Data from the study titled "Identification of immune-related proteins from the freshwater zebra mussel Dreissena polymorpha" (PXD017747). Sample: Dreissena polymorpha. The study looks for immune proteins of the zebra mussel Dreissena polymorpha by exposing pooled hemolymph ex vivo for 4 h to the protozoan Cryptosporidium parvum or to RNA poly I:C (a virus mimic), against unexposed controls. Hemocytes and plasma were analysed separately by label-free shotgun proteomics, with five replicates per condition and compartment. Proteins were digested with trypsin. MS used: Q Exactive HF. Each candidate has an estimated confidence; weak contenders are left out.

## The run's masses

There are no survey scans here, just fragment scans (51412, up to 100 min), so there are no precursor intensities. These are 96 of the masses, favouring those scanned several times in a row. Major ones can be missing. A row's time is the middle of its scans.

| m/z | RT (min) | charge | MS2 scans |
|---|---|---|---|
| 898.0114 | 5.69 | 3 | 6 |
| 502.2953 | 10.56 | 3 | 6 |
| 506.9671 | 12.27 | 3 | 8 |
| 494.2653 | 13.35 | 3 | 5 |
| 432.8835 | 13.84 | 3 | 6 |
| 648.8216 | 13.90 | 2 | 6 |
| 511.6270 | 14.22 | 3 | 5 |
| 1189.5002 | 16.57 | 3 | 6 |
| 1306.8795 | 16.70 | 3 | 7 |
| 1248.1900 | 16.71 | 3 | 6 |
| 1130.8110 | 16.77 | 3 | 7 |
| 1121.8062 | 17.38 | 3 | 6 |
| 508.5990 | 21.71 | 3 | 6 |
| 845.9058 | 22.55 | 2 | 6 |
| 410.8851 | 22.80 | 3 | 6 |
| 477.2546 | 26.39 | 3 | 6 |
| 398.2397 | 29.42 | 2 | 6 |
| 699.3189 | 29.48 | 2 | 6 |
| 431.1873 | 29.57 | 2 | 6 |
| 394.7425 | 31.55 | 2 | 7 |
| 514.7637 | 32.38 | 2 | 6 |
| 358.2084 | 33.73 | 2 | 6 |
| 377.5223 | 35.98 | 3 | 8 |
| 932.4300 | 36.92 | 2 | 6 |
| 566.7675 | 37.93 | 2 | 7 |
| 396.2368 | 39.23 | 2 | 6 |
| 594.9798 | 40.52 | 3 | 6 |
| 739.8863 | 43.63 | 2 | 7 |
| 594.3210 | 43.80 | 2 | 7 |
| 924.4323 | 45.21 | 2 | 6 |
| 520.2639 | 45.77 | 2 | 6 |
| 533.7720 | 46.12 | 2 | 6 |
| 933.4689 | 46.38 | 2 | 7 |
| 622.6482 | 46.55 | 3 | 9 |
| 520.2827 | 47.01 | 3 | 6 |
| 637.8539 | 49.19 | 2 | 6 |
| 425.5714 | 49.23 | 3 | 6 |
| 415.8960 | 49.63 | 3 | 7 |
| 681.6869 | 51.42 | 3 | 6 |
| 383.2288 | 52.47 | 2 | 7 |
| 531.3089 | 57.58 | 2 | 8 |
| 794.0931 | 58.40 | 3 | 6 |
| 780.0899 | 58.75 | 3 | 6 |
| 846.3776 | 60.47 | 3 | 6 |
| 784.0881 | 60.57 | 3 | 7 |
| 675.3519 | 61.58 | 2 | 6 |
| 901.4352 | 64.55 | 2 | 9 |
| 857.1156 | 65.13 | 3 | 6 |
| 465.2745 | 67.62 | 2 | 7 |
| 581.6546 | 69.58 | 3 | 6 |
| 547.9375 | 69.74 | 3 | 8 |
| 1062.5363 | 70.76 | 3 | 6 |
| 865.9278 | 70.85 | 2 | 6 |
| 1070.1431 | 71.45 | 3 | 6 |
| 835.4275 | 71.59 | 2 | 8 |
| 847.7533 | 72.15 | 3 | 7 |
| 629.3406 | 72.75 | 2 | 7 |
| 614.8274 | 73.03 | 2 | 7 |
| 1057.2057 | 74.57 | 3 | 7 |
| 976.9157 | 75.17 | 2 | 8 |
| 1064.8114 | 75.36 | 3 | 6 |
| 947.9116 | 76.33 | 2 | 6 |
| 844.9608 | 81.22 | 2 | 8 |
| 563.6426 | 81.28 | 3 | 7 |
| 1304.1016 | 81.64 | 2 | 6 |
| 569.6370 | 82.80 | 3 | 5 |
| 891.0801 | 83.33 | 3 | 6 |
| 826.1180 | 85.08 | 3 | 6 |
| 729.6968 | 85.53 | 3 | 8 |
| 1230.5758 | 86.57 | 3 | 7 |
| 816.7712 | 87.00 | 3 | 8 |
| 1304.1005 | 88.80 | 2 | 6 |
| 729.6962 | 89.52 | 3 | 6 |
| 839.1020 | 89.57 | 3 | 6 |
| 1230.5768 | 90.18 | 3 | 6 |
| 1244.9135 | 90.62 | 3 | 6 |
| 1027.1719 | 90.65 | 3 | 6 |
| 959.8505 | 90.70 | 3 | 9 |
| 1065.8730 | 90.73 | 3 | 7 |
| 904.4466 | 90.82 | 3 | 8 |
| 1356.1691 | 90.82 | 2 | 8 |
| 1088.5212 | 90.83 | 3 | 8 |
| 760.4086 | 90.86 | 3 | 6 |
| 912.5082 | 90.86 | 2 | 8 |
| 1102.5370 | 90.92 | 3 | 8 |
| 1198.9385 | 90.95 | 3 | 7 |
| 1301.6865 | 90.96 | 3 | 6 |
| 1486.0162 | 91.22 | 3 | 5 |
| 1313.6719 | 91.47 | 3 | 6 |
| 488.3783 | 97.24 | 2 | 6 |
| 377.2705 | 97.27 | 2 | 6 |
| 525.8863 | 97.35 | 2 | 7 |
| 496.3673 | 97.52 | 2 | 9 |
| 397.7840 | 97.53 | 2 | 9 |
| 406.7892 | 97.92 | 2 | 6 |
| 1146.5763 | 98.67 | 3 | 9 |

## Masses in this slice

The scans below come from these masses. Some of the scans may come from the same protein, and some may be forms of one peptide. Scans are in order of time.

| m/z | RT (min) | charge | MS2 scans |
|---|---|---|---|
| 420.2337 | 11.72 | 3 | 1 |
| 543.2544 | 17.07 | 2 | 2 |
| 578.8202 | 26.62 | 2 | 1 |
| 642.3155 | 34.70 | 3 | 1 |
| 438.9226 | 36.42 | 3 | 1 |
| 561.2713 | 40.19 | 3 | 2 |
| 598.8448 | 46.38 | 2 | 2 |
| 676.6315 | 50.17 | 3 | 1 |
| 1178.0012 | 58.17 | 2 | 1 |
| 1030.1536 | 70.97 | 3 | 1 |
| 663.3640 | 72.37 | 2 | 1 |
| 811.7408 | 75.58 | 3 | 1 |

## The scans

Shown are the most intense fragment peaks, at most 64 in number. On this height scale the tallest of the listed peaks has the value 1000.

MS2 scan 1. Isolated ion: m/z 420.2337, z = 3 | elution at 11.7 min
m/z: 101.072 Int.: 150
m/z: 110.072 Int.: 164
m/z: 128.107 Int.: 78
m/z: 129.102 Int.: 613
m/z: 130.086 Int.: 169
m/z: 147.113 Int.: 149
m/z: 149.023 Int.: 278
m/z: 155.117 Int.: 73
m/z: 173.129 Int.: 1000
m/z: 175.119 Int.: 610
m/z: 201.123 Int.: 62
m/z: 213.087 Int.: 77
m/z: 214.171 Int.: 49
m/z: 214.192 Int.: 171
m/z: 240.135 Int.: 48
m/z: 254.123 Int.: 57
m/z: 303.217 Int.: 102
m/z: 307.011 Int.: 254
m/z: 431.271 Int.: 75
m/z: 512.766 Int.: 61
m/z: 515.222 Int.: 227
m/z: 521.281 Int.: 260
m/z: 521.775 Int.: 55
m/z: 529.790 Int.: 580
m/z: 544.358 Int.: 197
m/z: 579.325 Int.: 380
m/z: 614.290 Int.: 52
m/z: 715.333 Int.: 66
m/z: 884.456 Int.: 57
Proposed peptides:
- TVNREDLQKR 0.99
Source protein: Uncharacterized protein (DPMN_101636, A0A9D4RA92)
Peak assignments: 101.072 (imm(Q)) | 173.129 (a(2)) | 175.119 (y(1)) | 201.123 (b(2)) | 303.217 (y(2)) | 431.271 (y(3)) | 515.222 (internal NRED) | 521.281 (y(8)-NH3^2+) | 529.790 (y(8)^2+) | 544.358 (y(4)) | 579.325 (y(9)^2+) | 715.333 (b(6))

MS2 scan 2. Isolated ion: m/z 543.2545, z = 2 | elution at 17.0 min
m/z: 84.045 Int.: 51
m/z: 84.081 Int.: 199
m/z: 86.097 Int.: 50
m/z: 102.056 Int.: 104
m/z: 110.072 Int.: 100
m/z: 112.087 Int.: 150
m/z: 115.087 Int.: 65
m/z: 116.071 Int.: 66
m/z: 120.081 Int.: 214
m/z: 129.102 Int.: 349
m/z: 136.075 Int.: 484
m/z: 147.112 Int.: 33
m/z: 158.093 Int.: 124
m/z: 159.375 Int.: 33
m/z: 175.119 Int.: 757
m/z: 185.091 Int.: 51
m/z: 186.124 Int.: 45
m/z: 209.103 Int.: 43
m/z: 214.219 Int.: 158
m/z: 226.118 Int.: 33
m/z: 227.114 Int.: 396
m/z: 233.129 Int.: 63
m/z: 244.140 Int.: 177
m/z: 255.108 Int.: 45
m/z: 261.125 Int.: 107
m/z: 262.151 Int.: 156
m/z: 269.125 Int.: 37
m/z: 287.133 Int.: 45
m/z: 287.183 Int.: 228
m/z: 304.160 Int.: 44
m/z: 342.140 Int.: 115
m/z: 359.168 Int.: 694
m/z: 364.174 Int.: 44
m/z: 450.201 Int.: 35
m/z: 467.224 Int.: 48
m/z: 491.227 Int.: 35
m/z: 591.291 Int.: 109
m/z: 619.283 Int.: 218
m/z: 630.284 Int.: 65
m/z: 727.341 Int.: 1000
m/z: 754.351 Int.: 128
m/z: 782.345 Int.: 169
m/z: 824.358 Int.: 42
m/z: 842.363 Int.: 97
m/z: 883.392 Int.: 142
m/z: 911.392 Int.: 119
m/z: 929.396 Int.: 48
Proposed peptides:
- SRDPYYER 0.90
Peak assignments: 84.045 (imm(E-H2O)) | 102.056 (imm(E)) | 112.087 (imm(R-NH3)) | 136.075 (imm(Y)) | 158.093 (y(1)-NH3) | 175.119 (y(1)) | 227.114 (b(2)-NH3) | 233.129 (internal PY-CO) | 244.140 (b(2)) | 261.125 (internal PY) | 287.133 (y(2)-NH3) | 304.160 (y(2)) | 342.140 (b(3)-NH3) | 359.168 (b(3)) | 364.174 (y(5)^2+) | 450.201 (y(3)-NH3) | 467.224 (y(3)) | 491.227 (y(7)-NH3^2+) | 591.291 (a(5)) | 619.283 (b(5)) | 630.284 (y(4)) | 727.341 (y(5)) | 754.351 (a(6)) | 782.345 (b(6)) | 824.358 (y(6)-H2O) | 842.363 (y(6)) | 883.392 (a(7)) | 911.392 (b(7))

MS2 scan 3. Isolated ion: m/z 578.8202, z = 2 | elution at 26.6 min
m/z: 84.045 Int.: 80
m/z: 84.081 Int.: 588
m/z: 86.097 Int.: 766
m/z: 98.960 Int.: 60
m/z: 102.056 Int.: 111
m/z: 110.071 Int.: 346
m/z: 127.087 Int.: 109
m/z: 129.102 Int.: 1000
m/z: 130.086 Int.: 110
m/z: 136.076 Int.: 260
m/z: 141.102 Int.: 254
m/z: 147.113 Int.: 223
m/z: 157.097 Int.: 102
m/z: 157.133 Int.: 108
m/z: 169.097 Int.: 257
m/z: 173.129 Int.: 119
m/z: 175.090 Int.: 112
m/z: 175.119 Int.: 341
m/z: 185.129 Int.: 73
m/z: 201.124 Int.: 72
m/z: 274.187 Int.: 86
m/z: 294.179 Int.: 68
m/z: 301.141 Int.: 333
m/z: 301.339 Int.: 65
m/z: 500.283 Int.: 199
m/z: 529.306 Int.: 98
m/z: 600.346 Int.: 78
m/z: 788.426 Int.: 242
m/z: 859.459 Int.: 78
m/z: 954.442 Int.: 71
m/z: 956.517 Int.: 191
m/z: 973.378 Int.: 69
Proposed peptides:
- TVPASTAGPTVR 0.99
Source protein: LsmAD domain-containing protein (DPMN_015578, A0A9D4NBT5)
Peak assignments: 173.129 (a(2)) | 175.119 (y(1)) | 201.124 (b(2)) | 274.187 (y(2)) | 529.306 (y(5)) | 600.346 (y(6)) | 788.426 (y(8)) | 859.459 (y(9)) | 956.517 (y(10))

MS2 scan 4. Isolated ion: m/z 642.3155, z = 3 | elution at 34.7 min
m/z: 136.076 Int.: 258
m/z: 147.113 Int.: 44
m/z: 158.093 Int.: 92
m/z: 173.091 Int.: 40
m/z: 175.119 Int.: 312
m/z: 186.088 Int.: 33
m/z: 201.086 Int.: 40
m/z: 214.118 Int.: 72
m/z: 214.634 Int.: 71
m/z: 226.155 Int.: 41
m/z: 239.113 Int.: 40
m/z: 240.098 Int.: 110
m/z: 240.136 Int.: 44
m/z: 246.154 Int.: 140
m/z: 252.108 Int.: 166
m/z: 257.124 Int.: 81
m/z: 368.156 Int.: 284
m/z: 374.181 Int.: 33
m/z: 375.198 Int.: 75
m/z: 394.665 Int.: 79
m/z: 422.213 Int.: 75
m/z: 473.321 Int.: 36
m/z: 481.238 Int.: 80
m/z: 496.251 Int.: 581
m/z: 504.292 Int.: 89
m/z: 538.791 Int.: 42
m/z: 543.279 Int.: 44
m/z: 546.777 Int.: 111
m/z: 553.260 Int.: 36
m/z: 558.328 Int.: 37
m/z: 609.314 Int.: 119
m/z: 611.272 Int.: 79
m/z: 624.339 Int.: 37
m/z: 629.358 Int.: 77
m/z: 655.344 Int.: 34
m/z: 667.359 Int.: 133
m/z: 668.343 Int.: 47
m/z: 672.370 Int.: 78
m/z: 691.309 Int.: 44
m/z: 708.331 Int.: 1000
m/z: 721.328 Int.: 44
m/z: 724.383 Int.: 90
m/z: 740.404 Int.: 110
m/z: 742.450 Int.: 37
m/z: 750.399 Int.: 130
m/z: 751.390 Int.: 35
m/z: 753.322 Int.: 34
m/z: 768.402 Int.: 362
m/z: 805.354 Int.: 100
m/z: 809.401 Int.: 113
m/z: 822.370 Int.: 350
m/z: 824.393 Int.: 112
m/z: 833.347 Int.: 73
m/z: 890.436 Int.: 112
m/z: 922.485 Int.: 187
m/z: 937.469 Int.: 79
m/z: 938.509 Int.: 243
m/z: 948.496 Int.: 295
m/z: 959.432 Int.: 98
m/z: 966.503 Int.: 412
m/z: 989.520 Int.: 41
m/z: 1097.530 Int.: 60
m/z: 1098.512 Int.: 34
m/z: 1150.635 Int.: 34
Proposed peptides:
- SRFIYTPTHNPDGTYR 0.99
Source protein: Uncharacterized protein (DPMN_101636, A0A9D4RA92)
Peak assignments: 136.076 (imm(Y)) | 158.093 (y(1)-NH3) | 175.119 (y(1)) | 239.113 (internal TH) | 252.108 (internal HN) | 374.181 (b(3)-NH3) | 496.251 (y(4)) | 504.292 (b(4)) | 543.279 (b(9)-H2O^2+) | 611.272 (y(5)) | 667.359 (b(5)) | 691.309 (y(6)-NH3) | 708.331 (y(6)) | 740.404 (a(6)) | 750.399 (b(6)-H2O) | 768.402 (b(6)) | 805.354 (y(7)-NH3) | 822.370 (y(7)) | 938.509 (a(8)) | 948.496 (b(8)-H2O) | 959.432 (y(8)) | 966.503 (b(8))

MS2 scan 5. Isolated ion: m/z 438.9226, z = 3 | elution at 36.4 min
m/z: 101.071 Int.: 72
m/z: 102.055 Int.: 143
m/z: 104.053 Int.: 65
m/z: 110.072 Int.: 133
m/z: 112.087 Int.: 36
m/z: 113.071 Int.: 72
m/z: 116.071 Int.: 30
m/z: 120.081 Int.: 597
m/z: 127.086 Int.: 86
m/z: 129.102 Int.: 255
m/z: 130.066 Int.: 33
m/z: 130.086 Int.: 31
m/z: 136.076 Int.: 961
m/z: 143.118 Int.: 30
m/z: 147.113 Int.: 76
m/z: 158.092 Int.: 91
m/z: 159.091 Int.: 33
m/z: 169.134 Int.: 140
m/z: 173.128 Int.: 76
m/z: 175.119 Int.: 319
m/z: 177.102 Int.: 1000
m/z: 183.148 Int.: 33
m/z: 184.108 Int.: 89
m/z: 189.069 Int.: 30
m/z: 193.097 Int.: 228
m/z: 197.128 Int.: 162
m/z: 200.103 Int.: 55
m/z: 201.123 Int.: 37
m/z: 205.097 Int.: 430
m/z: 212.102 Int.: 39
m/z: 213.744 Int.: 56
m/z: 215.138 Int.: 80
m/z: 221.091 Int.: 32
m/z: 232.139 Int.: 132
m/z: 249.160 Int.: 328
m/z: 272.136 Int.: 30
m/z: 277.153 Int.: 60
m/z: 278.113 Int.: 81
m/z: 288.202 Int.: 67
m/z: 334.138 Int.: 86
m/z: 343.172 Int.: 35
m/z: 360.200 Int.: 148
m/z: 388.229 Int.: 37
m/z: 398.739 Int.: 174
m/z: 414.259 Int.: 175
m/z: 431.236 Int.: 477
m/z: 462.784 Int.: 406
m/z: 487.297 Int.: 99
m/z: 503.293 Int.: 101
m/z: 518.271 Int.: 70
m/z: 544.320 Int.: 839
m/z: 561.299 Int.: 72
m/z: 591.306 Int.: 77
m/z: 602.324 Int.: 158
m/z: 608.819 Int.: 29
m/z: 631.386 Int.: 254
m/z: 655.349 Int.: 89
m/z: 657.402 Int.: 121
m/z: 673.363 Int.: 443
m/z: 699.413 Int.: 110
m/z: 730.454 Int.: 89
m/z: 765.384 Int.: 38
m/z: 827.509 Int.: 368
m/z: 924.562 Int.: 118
Proposed peptides:
- IYNPPVTLNRK 0.99
Source protein: Uncharacterized protein (DPMN_101636, A0A9D4RA92)
Peak assignments: 112.087 (imm(R-NH3)) | 129.102 (y(1)-H2O) | 130.086 (y(1)-NH3) | 136.076 (imm(Y)) | 147.113 (y(1)) | 249.160 (a(2)) | 277.153 (b(2)) | 414.259 (y(7)^2+) | 462.784 (y(8)^2+) | 631.386 (y(5)) | 730.454 (y(6)) | 827.509 (y(7)) | 924.562 (y(8))

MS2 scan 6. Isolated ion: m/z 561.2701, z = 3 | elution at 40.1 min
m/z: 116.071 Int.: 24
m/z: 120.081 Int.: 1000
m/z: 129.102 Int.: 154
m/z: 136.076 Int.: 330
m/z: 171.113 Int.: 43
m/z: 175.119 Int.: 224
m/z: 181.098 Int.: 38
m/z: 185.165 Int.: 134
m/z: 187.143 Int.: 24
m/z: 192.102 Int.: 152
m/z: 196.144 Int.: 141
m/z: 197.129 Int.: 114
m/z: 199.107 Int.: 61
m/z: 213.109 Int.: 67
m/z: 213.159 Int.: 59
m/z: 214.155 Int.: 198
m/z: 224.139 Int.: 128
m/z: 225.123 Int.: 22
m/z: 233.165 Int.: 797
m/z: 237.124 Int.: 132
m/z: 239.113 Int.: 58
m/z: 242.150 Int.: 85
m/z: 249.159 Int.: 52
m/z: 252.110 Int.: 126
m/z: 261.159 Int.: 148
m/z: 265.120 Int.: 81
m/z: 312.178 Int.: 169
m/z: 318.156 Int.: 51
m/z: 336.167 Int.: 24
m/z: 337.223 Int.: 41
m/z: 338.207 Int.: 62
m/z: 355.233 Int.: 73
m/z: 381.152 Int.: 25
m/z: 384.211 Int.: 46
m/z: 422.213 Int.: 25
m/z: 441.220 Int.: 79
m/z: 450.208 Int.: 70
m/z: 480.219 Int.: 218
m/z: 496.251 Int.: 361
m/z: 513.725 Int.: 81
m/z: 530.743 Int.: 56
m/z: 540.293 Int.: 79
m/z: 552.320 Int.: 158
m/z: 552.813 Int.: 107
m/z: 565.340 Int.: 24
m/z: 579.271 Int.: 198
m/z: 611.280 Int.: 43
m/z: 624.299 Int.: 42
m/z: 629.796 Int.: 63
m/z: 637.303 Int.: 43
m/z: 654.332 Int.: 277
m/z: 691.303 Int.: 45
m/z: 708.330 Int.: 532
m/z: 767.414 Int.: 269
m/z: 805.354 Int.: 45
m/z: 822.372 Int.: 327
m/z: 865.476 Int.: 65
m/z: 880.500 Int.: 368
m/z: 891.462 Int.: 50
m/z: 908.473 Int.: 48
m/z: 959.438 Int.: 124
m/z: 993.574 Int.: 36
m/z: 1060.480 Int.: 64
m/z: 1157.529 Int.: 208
Against scan 4, the neutral mass is about 243.14 Da lighter. Shared peaks include that scan's y(1), y(4), y(5), y(6), y(7) and y(8). Shifted by that mass: scan 4's b(4) to 261.159 (b(2) here).
Proposed peptides:
- FIYTPTHNPDGTYR 0.99
Source protein: Uncharacterized protein (DPMN_101636, A0A9D4RA92)
Peak assignments: 120.081 (imm(F)) | 136.076 (imm(Y)) | 171.113 (internal TP-CO) | 175.119 (y(1)) | 181.098 (internal TP-H2O) | 199.107 (internal TP) | 233.165 (a(2)) | 237.124 (internal YT-CO) | 239.113 (internal TH) | 252.110 (internal HN) | 261.159 (b(2)) | 265.120 (internal YT) | 318.156 (internal PTH-H2O) | 336.167 (internal PTH) | 450.208 (internal PTHN) | 480.219 (y(8)^2+) | 496.251 (y(4)) | 530.743 (y(9)^2+) | 579.271 (y(10)^2+) | 611.280 (y(5)) | 629.796 (y(11)^2+) | 691.303 (y(6)-NH3) | 708.330 (y(6)) | 805.354 (y(7)-NH3) | 822.372 (y(7)) | 959.438 (y(8)) | 1060.480 (y(9)) | 1157.529 (y(10))

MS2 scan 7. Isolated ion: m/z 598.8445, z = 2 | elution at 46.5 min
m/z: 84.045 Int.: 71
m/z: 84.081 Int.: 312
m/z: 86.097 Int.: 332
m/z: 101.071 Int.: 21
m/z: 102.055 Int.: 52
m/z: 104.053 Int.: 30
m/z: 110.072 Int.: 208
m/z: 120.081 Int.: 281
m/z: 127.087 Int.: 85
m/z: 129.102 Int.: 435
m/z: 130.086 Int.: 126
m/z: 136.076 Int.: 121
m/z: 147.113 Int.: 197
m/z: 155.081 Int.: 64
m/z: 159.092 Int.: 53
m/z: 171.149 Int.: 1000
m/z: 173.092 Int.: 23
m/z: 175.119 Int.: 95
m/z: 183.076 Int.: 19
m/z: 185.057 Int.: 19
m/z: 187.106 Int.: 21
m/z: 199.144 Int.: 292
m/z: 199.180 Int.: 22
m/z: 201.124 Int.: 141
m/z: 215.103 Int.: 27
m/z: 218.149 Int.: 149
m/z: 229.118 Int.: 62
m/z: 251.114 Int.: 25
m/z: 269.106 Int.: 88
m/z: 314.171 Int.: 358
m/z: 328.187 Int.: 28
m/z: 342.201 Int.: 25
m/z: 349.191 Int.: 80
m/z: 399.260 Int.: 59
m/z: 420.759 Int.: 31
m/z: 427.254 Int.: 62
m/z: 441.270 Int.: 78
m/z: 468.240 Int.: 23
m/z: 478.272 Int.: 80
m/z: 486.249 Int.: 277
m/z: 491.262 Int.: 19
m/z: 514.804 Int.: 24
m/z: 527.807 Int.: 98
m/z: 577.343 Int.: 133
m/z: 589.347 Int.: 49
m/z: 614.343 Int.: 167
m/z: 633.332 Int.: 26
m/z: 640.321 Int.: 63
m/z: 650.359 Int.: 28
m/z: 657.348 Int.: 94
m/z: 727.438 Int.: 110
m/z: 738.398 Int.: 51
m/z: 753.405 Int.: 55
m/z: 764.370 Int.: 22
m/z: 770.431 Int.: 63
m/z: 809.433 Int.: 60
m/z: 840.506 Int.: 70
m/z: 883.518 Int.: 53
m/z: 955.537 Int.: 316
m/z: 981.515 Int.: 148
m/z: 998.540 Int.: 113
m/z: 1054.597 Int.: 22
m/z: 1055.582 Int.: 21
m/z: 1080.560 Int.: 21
Proposed peptides:
- VVDLIK(carb)HMAK 0.90
Source protein: Glyceraldehyde-3-phosphate dehydrogenase (DPMN_123012, A0A9D4GTI0)
Peak assignments: 84.081 (imm(K-NH3)) | 86.097 (imm(L/I)) | 104.053 (imm(M)) | 110.072 (imm(H)) | 129.102 (y(1)-H2O) | 130.086 (y(1)-NH3) | 147.113 (y(1)) | 171.149 (a(2)) | 187.106 (internal VD-CO) | 199.144 (b(2)) | 201.124 (y(2)-NH3) | 215.103 (internal VD) | 218.149 (y(2)) | 229.118 (internal DL) | 269.106 (internal HM) | 314.171 (b(3)) | 328.187 (internal VDL) | 342.201 (internal DLI) | 349.191 (y(3)) | 399.260 (a(4)) | 427.254 (b(4)) | 441.270 (internal VDLI) | 468.240 (y(4)-H2O) | 486.249 (y(4)) | 491.262 (y(8)-NH3^2+) | 640.321 (y(5)-NH3) | 657.348 (y(5)) | 753.405 (y(6)-NH3) | 770.431 (y(6)) | 883.518 (y(7)) | 981.515 (y(8)-NH3) | 998.540 (y(8))

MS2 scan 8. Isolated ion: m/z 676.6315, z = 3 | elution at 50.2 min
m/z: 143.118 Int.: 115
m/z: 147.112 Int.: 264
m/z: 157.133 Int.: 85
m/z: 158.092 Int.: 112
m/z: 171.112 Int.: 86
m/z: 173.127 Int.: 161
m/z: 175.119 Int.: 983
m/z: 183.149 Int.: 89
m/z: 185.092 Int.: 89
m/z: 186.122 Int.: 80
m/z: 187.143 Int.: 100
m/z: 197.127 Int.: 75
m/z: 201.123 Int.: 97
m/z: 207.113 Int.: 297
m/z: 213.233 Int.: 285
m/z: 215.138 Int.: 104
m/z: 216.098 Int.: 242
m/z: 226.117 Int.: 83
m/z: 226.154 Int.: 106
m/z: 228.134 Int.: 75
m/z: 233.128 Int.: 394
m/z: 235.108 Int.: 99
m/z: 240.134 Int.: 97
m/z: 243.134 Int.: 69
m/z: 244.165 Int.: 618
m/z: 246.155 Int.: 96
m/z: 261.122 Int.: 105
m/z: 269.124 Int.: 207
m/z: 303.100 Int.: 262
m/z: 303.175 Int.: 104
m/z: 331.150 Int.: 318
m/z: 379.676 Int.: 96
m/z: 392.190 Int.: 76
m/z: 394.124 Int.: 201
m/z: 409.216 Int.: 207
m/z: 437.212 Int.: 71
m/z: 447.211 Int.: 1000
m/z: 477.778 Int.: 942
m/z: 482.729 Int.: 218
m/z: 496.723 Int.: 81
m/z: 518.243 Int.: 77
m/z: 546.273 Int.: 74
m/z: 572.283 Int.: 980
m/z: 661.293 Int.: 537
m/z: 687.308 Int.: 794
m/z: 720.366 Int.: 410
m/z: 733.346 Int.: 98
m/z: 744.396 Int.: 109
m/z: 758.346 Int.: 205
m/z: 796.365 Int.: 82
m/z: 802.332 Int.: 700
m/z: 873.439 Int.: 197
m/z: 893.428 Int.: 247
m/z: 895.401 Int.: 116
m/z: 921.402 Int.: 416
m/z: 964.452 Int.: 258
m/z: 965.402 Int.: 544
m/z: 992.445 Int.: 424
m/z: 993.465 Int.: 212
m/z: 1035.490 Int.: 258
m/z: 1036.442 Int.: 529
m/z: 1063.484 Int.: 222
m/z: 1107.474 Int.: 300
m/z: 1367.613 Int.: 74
Proposed peptides:
- PYERDPYAAYDDYYAR 0.99
Source protein: RRM domain-containing protein (DPMN_101506, A0A9D4LIW2)
Peak assignments: 158.092 (y(1)-NH3) | 175.119 (y(1)) | 207.113 (internal YA-CO) | 233.128 (a(2)) | 235.108 (internal YA) | 246.155 (y(2)) | 261.122 (b(2)) | 331.150 (b(5)^2+) | 379.676 (b(6)^2+) | 392.190 (y(3)-NH3) | 394.124 (internal YDD) | 409.216 (y(3)) | 496.723 (b(8)^2+) | 546.273 (b(4)) | 572.283 (y(4)) | 661.293 (b(5)) | 687.308 (y(5)) | 758.346 (b(6)) | 802.332 (y(6)) | 921.402 (b(7)) | 964.452 (a(8)) | 965.402 (y(7)) | 992.445 (b(8)) | 1035.490 (a(9)) | 1036.442 (y(8)) | 1063.484 (b(9)) | 1107.474 (y(9))

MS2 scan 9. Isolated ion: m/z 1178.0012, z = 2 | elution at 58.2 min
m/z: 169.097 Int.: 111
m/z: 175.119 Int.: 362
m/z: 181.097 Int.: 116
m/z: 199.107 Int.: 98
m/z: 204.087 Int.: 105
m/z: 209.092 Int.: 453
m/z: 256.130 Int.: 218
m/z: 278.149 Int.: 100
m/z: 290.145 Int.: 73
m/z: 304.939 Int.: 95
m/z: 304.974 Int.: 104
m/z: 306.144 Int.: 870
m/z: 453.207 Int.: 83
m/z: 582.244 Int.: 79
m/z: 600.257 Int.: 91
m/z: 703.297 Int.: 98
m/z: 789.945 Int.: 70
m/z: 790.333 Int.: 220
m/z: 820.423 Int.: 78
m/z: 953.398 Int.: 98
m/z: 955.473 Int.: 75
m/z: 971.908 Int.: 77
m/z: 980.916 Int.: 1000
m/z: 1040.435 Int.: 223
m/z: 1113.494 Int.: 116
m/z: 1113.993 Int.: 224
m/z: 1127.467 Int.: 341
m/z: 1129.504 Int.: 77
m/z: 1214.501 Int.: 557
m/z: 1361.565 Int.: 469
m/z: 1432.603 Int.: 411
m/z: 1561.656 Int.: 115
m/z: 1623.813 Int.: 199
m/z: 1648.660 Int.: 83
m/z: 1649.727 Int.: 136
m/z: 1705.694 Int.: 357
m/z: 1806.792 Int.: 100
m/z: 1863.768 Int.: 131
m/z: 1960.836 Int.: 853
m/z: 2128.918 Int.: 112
Proposed peptides:
- EPPAPGTGSEAFSSSYSSYYDR 0.99
Source protein: RRM domain-containing protein (DPMN_101506, A0A9D4LIW2)
Peak assignments: 169.097 (internal PA) | 175.119 (y(1)) | 199.107 (a(2)) | 209.092 (b(2)-H2O) | 256.130 (internal PGT) | 290.145 (y(2)) | 306.144 (b(3)-H2O) | 453.207 (y(3)) | 703.297 (y(5)) | 790.333 (y(6)) | 953.398 (y(7)) | 971.908 (y(18)-H2O^2+) | 980.916 (y(18)^2+) | 1040.435 (y(8)) | 1113.494 (y(21)^2+) | 1113.993 (y(21)^2+ 13C) | 1127.467 (y(9)) | 1214.501 (y(10)) | 1361.565 (y(11)) | 1432.603 (y(12)) | 1561.656 (y(13)) | 1648.660 (y(14)) | 1705.694 (y(15)) | 1863.768 (y(17)) | 1960.836 (y(18)) | 2128.918 (y(20))

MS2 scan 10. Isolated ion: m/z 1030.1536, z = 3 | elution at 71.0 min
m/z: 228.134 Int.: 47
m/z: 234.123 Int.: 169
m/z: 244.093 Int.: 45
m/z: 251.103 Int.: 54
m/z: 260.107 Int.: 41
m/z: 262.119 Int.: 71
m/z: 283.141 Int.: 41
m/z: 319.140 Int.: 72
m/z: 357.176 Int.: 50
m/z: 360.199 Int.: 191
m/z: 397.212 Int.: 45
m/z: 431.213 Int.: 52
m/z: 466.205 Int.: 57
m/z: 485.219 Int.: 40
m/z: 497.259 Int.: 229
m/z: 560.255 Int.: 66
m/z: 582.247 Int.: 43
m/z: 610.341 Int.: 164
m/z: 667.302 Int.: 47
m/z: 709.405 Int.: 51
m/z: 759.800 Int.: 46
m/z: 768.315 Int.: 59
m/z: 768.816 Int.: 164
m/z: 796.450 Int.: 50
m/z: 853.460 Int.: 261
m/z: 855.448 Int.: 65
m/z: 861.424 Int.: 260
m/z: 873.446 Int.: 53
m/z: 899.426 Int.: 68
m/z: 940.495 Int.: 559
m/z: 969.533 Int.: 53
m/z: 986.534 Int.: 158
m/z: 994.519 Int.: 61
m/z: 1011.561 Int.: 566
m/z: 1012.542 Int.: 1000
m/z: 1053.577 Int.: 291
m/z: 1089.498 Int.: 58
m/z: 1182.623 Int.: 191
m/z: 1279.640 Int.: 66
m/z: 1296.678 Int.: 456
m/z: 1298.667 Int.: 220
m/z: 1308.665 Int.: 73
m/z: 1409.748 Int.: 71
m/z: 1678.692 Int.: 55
Proposed peptides:
- NFGFVHM(ox)ANEGEADAAINELSGSVIHGQR at M+2 0.95
Source protein: RRM domain-containing protein (DPMN_101506, A0A9D4LIW2)
Peak assignments: 228.134 (internal IN) | 234.123 (a(2)) | 244.093 (internal NE) | 262.119 (b(2)) | 319.140 (b(3)) | 357.176 (internal INE) | 360.199 (y(3)) | 466.205 (b(4)) | 497.259 (y(4)) | 582.247 (b(10)^2+) | 610.341 (y(5)) | 709.405 (y(6)) | 759.800 (b(14)-NH3^2+) | 768.315 (b(14)^2+) | 768.816 (b(14)^2+ 13C) | 796.450 (y(7)) | 853.460 (y(8)) | 940.495 (y(9)) | 1053.577 (y(10)) | 1182.623 (y(11)) | 1279.640 (y(12)-NH3) | 1296.678 (y(12)) | 1409.748 (y(13))

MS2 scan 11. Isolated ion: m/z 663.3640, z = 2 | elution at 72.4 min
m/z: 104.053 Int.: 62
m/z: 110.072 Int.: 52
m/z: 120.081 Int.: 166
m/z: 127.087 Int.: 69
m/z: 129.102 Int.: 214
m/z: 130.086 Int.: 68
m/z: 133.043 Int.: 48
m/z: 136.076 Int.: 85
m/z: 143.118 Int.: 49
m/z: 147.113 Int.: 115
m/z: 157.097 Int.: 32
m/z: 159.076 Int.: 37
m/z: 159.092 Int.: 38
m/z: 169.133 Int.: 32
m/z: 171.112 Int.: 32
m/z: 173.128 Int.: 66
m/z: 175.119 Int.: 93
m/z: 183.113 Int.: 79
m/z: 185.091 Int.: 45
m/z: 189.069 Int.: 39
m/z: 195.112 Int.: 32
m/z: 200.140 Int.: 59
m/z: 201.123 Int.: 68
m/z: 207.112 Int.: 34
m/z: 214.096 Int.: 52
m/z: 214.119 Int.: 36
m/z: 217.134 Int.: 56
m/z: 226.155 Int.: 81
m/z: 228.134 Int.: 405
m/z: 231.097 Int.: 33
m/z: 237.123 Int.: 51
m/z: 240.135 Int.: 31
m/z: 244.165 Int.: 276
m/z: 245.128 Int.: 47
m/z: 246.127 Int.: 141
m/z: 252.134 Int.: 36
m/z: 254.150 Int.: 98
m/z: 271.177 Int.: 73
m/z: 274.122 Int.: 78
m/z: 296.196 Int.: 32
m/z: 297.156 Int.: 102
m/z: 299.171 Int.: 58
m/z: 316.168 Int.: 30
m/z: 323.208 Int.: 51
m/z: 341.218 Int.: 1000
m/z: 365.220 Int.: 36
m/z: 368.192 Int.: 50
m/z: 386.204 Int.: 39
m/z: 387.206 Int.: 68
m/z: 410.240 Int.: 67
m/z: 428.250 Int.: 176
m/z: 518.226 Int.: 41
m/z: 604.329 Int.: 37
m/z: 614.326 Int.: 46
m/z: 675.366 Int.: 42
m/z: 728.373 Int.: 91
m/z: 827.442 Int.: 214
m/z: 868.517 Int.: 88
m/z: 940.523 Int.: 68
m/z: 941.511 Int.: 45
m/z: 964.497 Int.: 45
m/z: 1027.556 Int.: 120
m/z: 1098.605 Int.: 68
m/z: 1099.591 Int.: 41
Proposed peptides:
- GGLASIVNWSPPK 0.99
Source protein: Uncharacterized protein (DPMN_101636, A0A9D4RA92)
Peak assignments: 129.102 (y(1)-H2O) | 130.086 (y(1)-NH3) | 143.118 (internal GL-CO) | 147.113 (y(1)) | 157.097 (internal SP-CO) | 159.076 (internal AS) | 159.092 (imm(W)) | 171.112 (internal GL) | 173.128 (internal SI-CO) | 183.113 (internal SI-H2O) | 185.091 (internal SP) | 195.112 (internal PP) | 200.140 (a(3)) | 201.123 (internal SI) | 214.119 (internal VN) | 226.155 (y(2)-H2O) | 228.134 (b(3)) | 244.165 (y(2)) | 271.177 (a(4)) | 299.171 (b(4)) | 323.208 (y(3)-H2O) | 341.218 (y(3)) | 368.192 (b(5)-H2O) | 386.204 (b(5)) | 410.240 (y(4)-H2O) | 428.250 (y(4)) | 614.326 (y(5)) | 728.373 (y(6)) | 827.442 (y(7)) | 940.523 (y(8)) | 1027.556 (y(9))

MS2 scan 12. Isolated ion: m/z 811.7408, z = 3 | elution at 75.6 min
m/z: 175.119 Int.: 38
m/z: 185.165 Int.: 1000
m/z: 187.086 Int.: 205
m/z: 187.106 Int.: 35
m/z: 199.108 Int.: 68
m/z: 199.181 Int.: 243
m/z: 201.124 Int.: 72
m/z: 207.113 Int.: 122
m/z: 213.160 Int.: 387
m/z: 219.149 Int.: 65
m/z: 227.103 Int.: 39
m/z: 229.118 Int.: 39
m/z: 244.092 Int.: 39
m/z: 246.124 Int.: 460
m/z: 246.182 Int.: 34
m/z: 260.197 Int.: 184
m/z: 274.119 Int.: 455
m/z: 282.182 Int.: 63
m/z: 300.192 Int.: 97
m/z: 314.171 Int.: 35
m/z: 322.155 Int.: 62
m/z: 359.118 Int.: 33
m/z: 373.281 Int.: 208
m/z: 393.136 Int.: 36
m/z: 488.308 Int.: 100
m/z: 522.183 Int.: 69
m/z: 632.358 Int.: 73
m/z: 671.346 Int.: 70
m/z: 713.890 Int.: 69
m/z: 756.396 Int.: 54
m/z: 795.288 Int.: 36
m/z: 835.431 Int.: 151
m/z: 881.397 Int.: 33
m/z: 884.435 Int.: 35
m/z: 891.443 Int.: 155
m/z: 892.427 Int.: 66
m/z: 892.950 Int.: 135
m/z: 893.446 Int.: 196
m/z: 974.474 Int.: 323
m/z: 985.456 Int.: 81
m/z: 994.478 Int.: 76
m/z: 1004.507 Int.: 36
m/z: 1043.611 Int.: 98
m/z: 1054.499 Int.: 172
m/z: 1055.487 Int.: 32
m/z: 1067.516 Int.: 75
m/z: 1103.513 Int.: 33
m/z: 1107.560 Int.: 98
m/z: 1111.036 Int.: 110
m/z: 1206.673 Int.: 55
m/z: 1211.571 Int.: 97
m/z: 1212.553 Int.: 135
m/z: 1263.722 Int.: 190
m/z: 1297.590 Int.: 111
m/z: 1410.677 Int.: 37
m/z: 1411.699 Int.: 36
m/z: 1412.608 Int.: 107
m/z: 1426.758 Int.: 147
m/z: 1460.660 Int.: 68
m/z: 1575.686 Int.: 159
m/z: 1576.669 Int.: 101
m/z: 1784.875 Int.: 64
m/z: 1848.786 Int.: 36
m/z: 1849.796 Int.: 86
Proposed peptides:
- LVSWYDNEYGYSNRVVDLIK 0.99
Source protein: Glyceraldehyde-3-phosphate dehydrogenase (DPMN_123012, A0A9D4GTI0)
Peak assignments: 185.165 (a(2)) | 187.106 (internal VS) | 201.124 (internal DL-CO) | 213.160 (b(2)) | 229.118 (internal DL) | 244.092 (internal NE) | 246.124 (internal SW-CO) | 260.197 (y(2)) | 274.119 (internal SW) | 282.182 (b(3)-H2O) | 300.192 (b(3)) | 314.171 (internal VVD) | 359.118 (internal DNE) | 373.281 (y(3)) | 488.308 (y(4)) | 522.183 (internal YDNE) | 632.358 (y(11)^2+) | 713.890 (y(12)^2+) | 835.431 (y(14)^2+) | 884.435 (y(15)-NH3^2+) | 892.950 (y(15)^2+) | 893.446 (y(15)^2+ 13C) | 974.474 (y(16)^2+) | 1043.611 (y(9)) | 1067.516 (y(17)^2+) | 1111.036 (y(18)^2+) | 1206.673 (y(10)) | 1263.722 (y(11)) | 1426.758 (y(12)) | 1784.875 (y(15))

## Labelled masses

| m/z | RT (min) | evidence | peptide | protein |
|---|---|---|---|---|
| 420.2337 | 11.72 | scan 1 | TVNREDLQKR | Uncharacterized protein (A0A9D4RA92) |
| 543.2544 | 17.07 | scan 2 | SRDPYYER | - |
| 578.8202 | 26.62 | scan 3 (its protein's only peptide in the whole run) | TVPASTAGPTVR | LsmAD domain-containing protein (A0A9D4NBT5) (rests on one peptide) |
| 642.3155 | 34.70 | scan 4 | SRFIYTPTHNPDGTYR | Uncharacterized protein (A0A9D4RA92) |
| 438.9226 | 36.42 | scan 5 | IYNPPVTLNRK | Uncharacterized protein (A0A9D4RA92) |
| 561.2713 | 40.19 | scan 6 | FIYTPTHNPDGTYR | Uncharacterized protein (A0A9D4RA92) |
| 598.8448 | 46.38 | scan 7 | VVDLIK(carb)HMAK | Glyceraldehyde-3-phosphate dehydrogenase (A0A9D4GTI0) |
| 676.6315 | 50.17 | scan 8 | PYERDPYAAYDDYYAR | RRM domain-containing protein (A0A9D4LIW2) |
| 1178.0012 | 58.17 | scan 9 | EPPAPGTGSEAFSSSYSSYYDR | RRM domain-containing protein (A0A9D4LIW2) |
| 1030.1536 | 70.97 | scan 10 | NFGFVHM(ox)ANEGEADAAINELSGSVIHGQR at M+2 | RRM domain-containing protein (A0A9D4LIW2) |
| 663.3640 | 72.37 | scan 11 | GGLASIVNWSPPK | Uncharacterized protein (A0A9D4RA92) |
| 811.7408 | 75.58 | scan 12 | LVSWYDNEYGYSNRVVDLIK | Glyceraldehyde-3-phosphate dehydrogenase (A0A9D4GTI0) |

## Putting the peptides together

- Scans 1, 4, 5, 6 and 11: 5 peptides of Uncharacterized protein (DPMN_101636, A0A9D4RA92). These scans cover residues 6-32, 70-79 and 106-118 of its 123 residues.
- Scans 7 and 12: 2 peptides of Glyceraldehyde-3-phosphate dehydrogenase (DPMN_123012, A0A9D4GTI0). These scans cover residues 310-333 of its 337 residues.
- Scans 8, 9 and 10: 3 peptides of RRM domain-containing protein (DPMN_101506, A0A9D4LIW2). These scans cover residues 37-65, 128-143 and 250-271 of its 337 residues.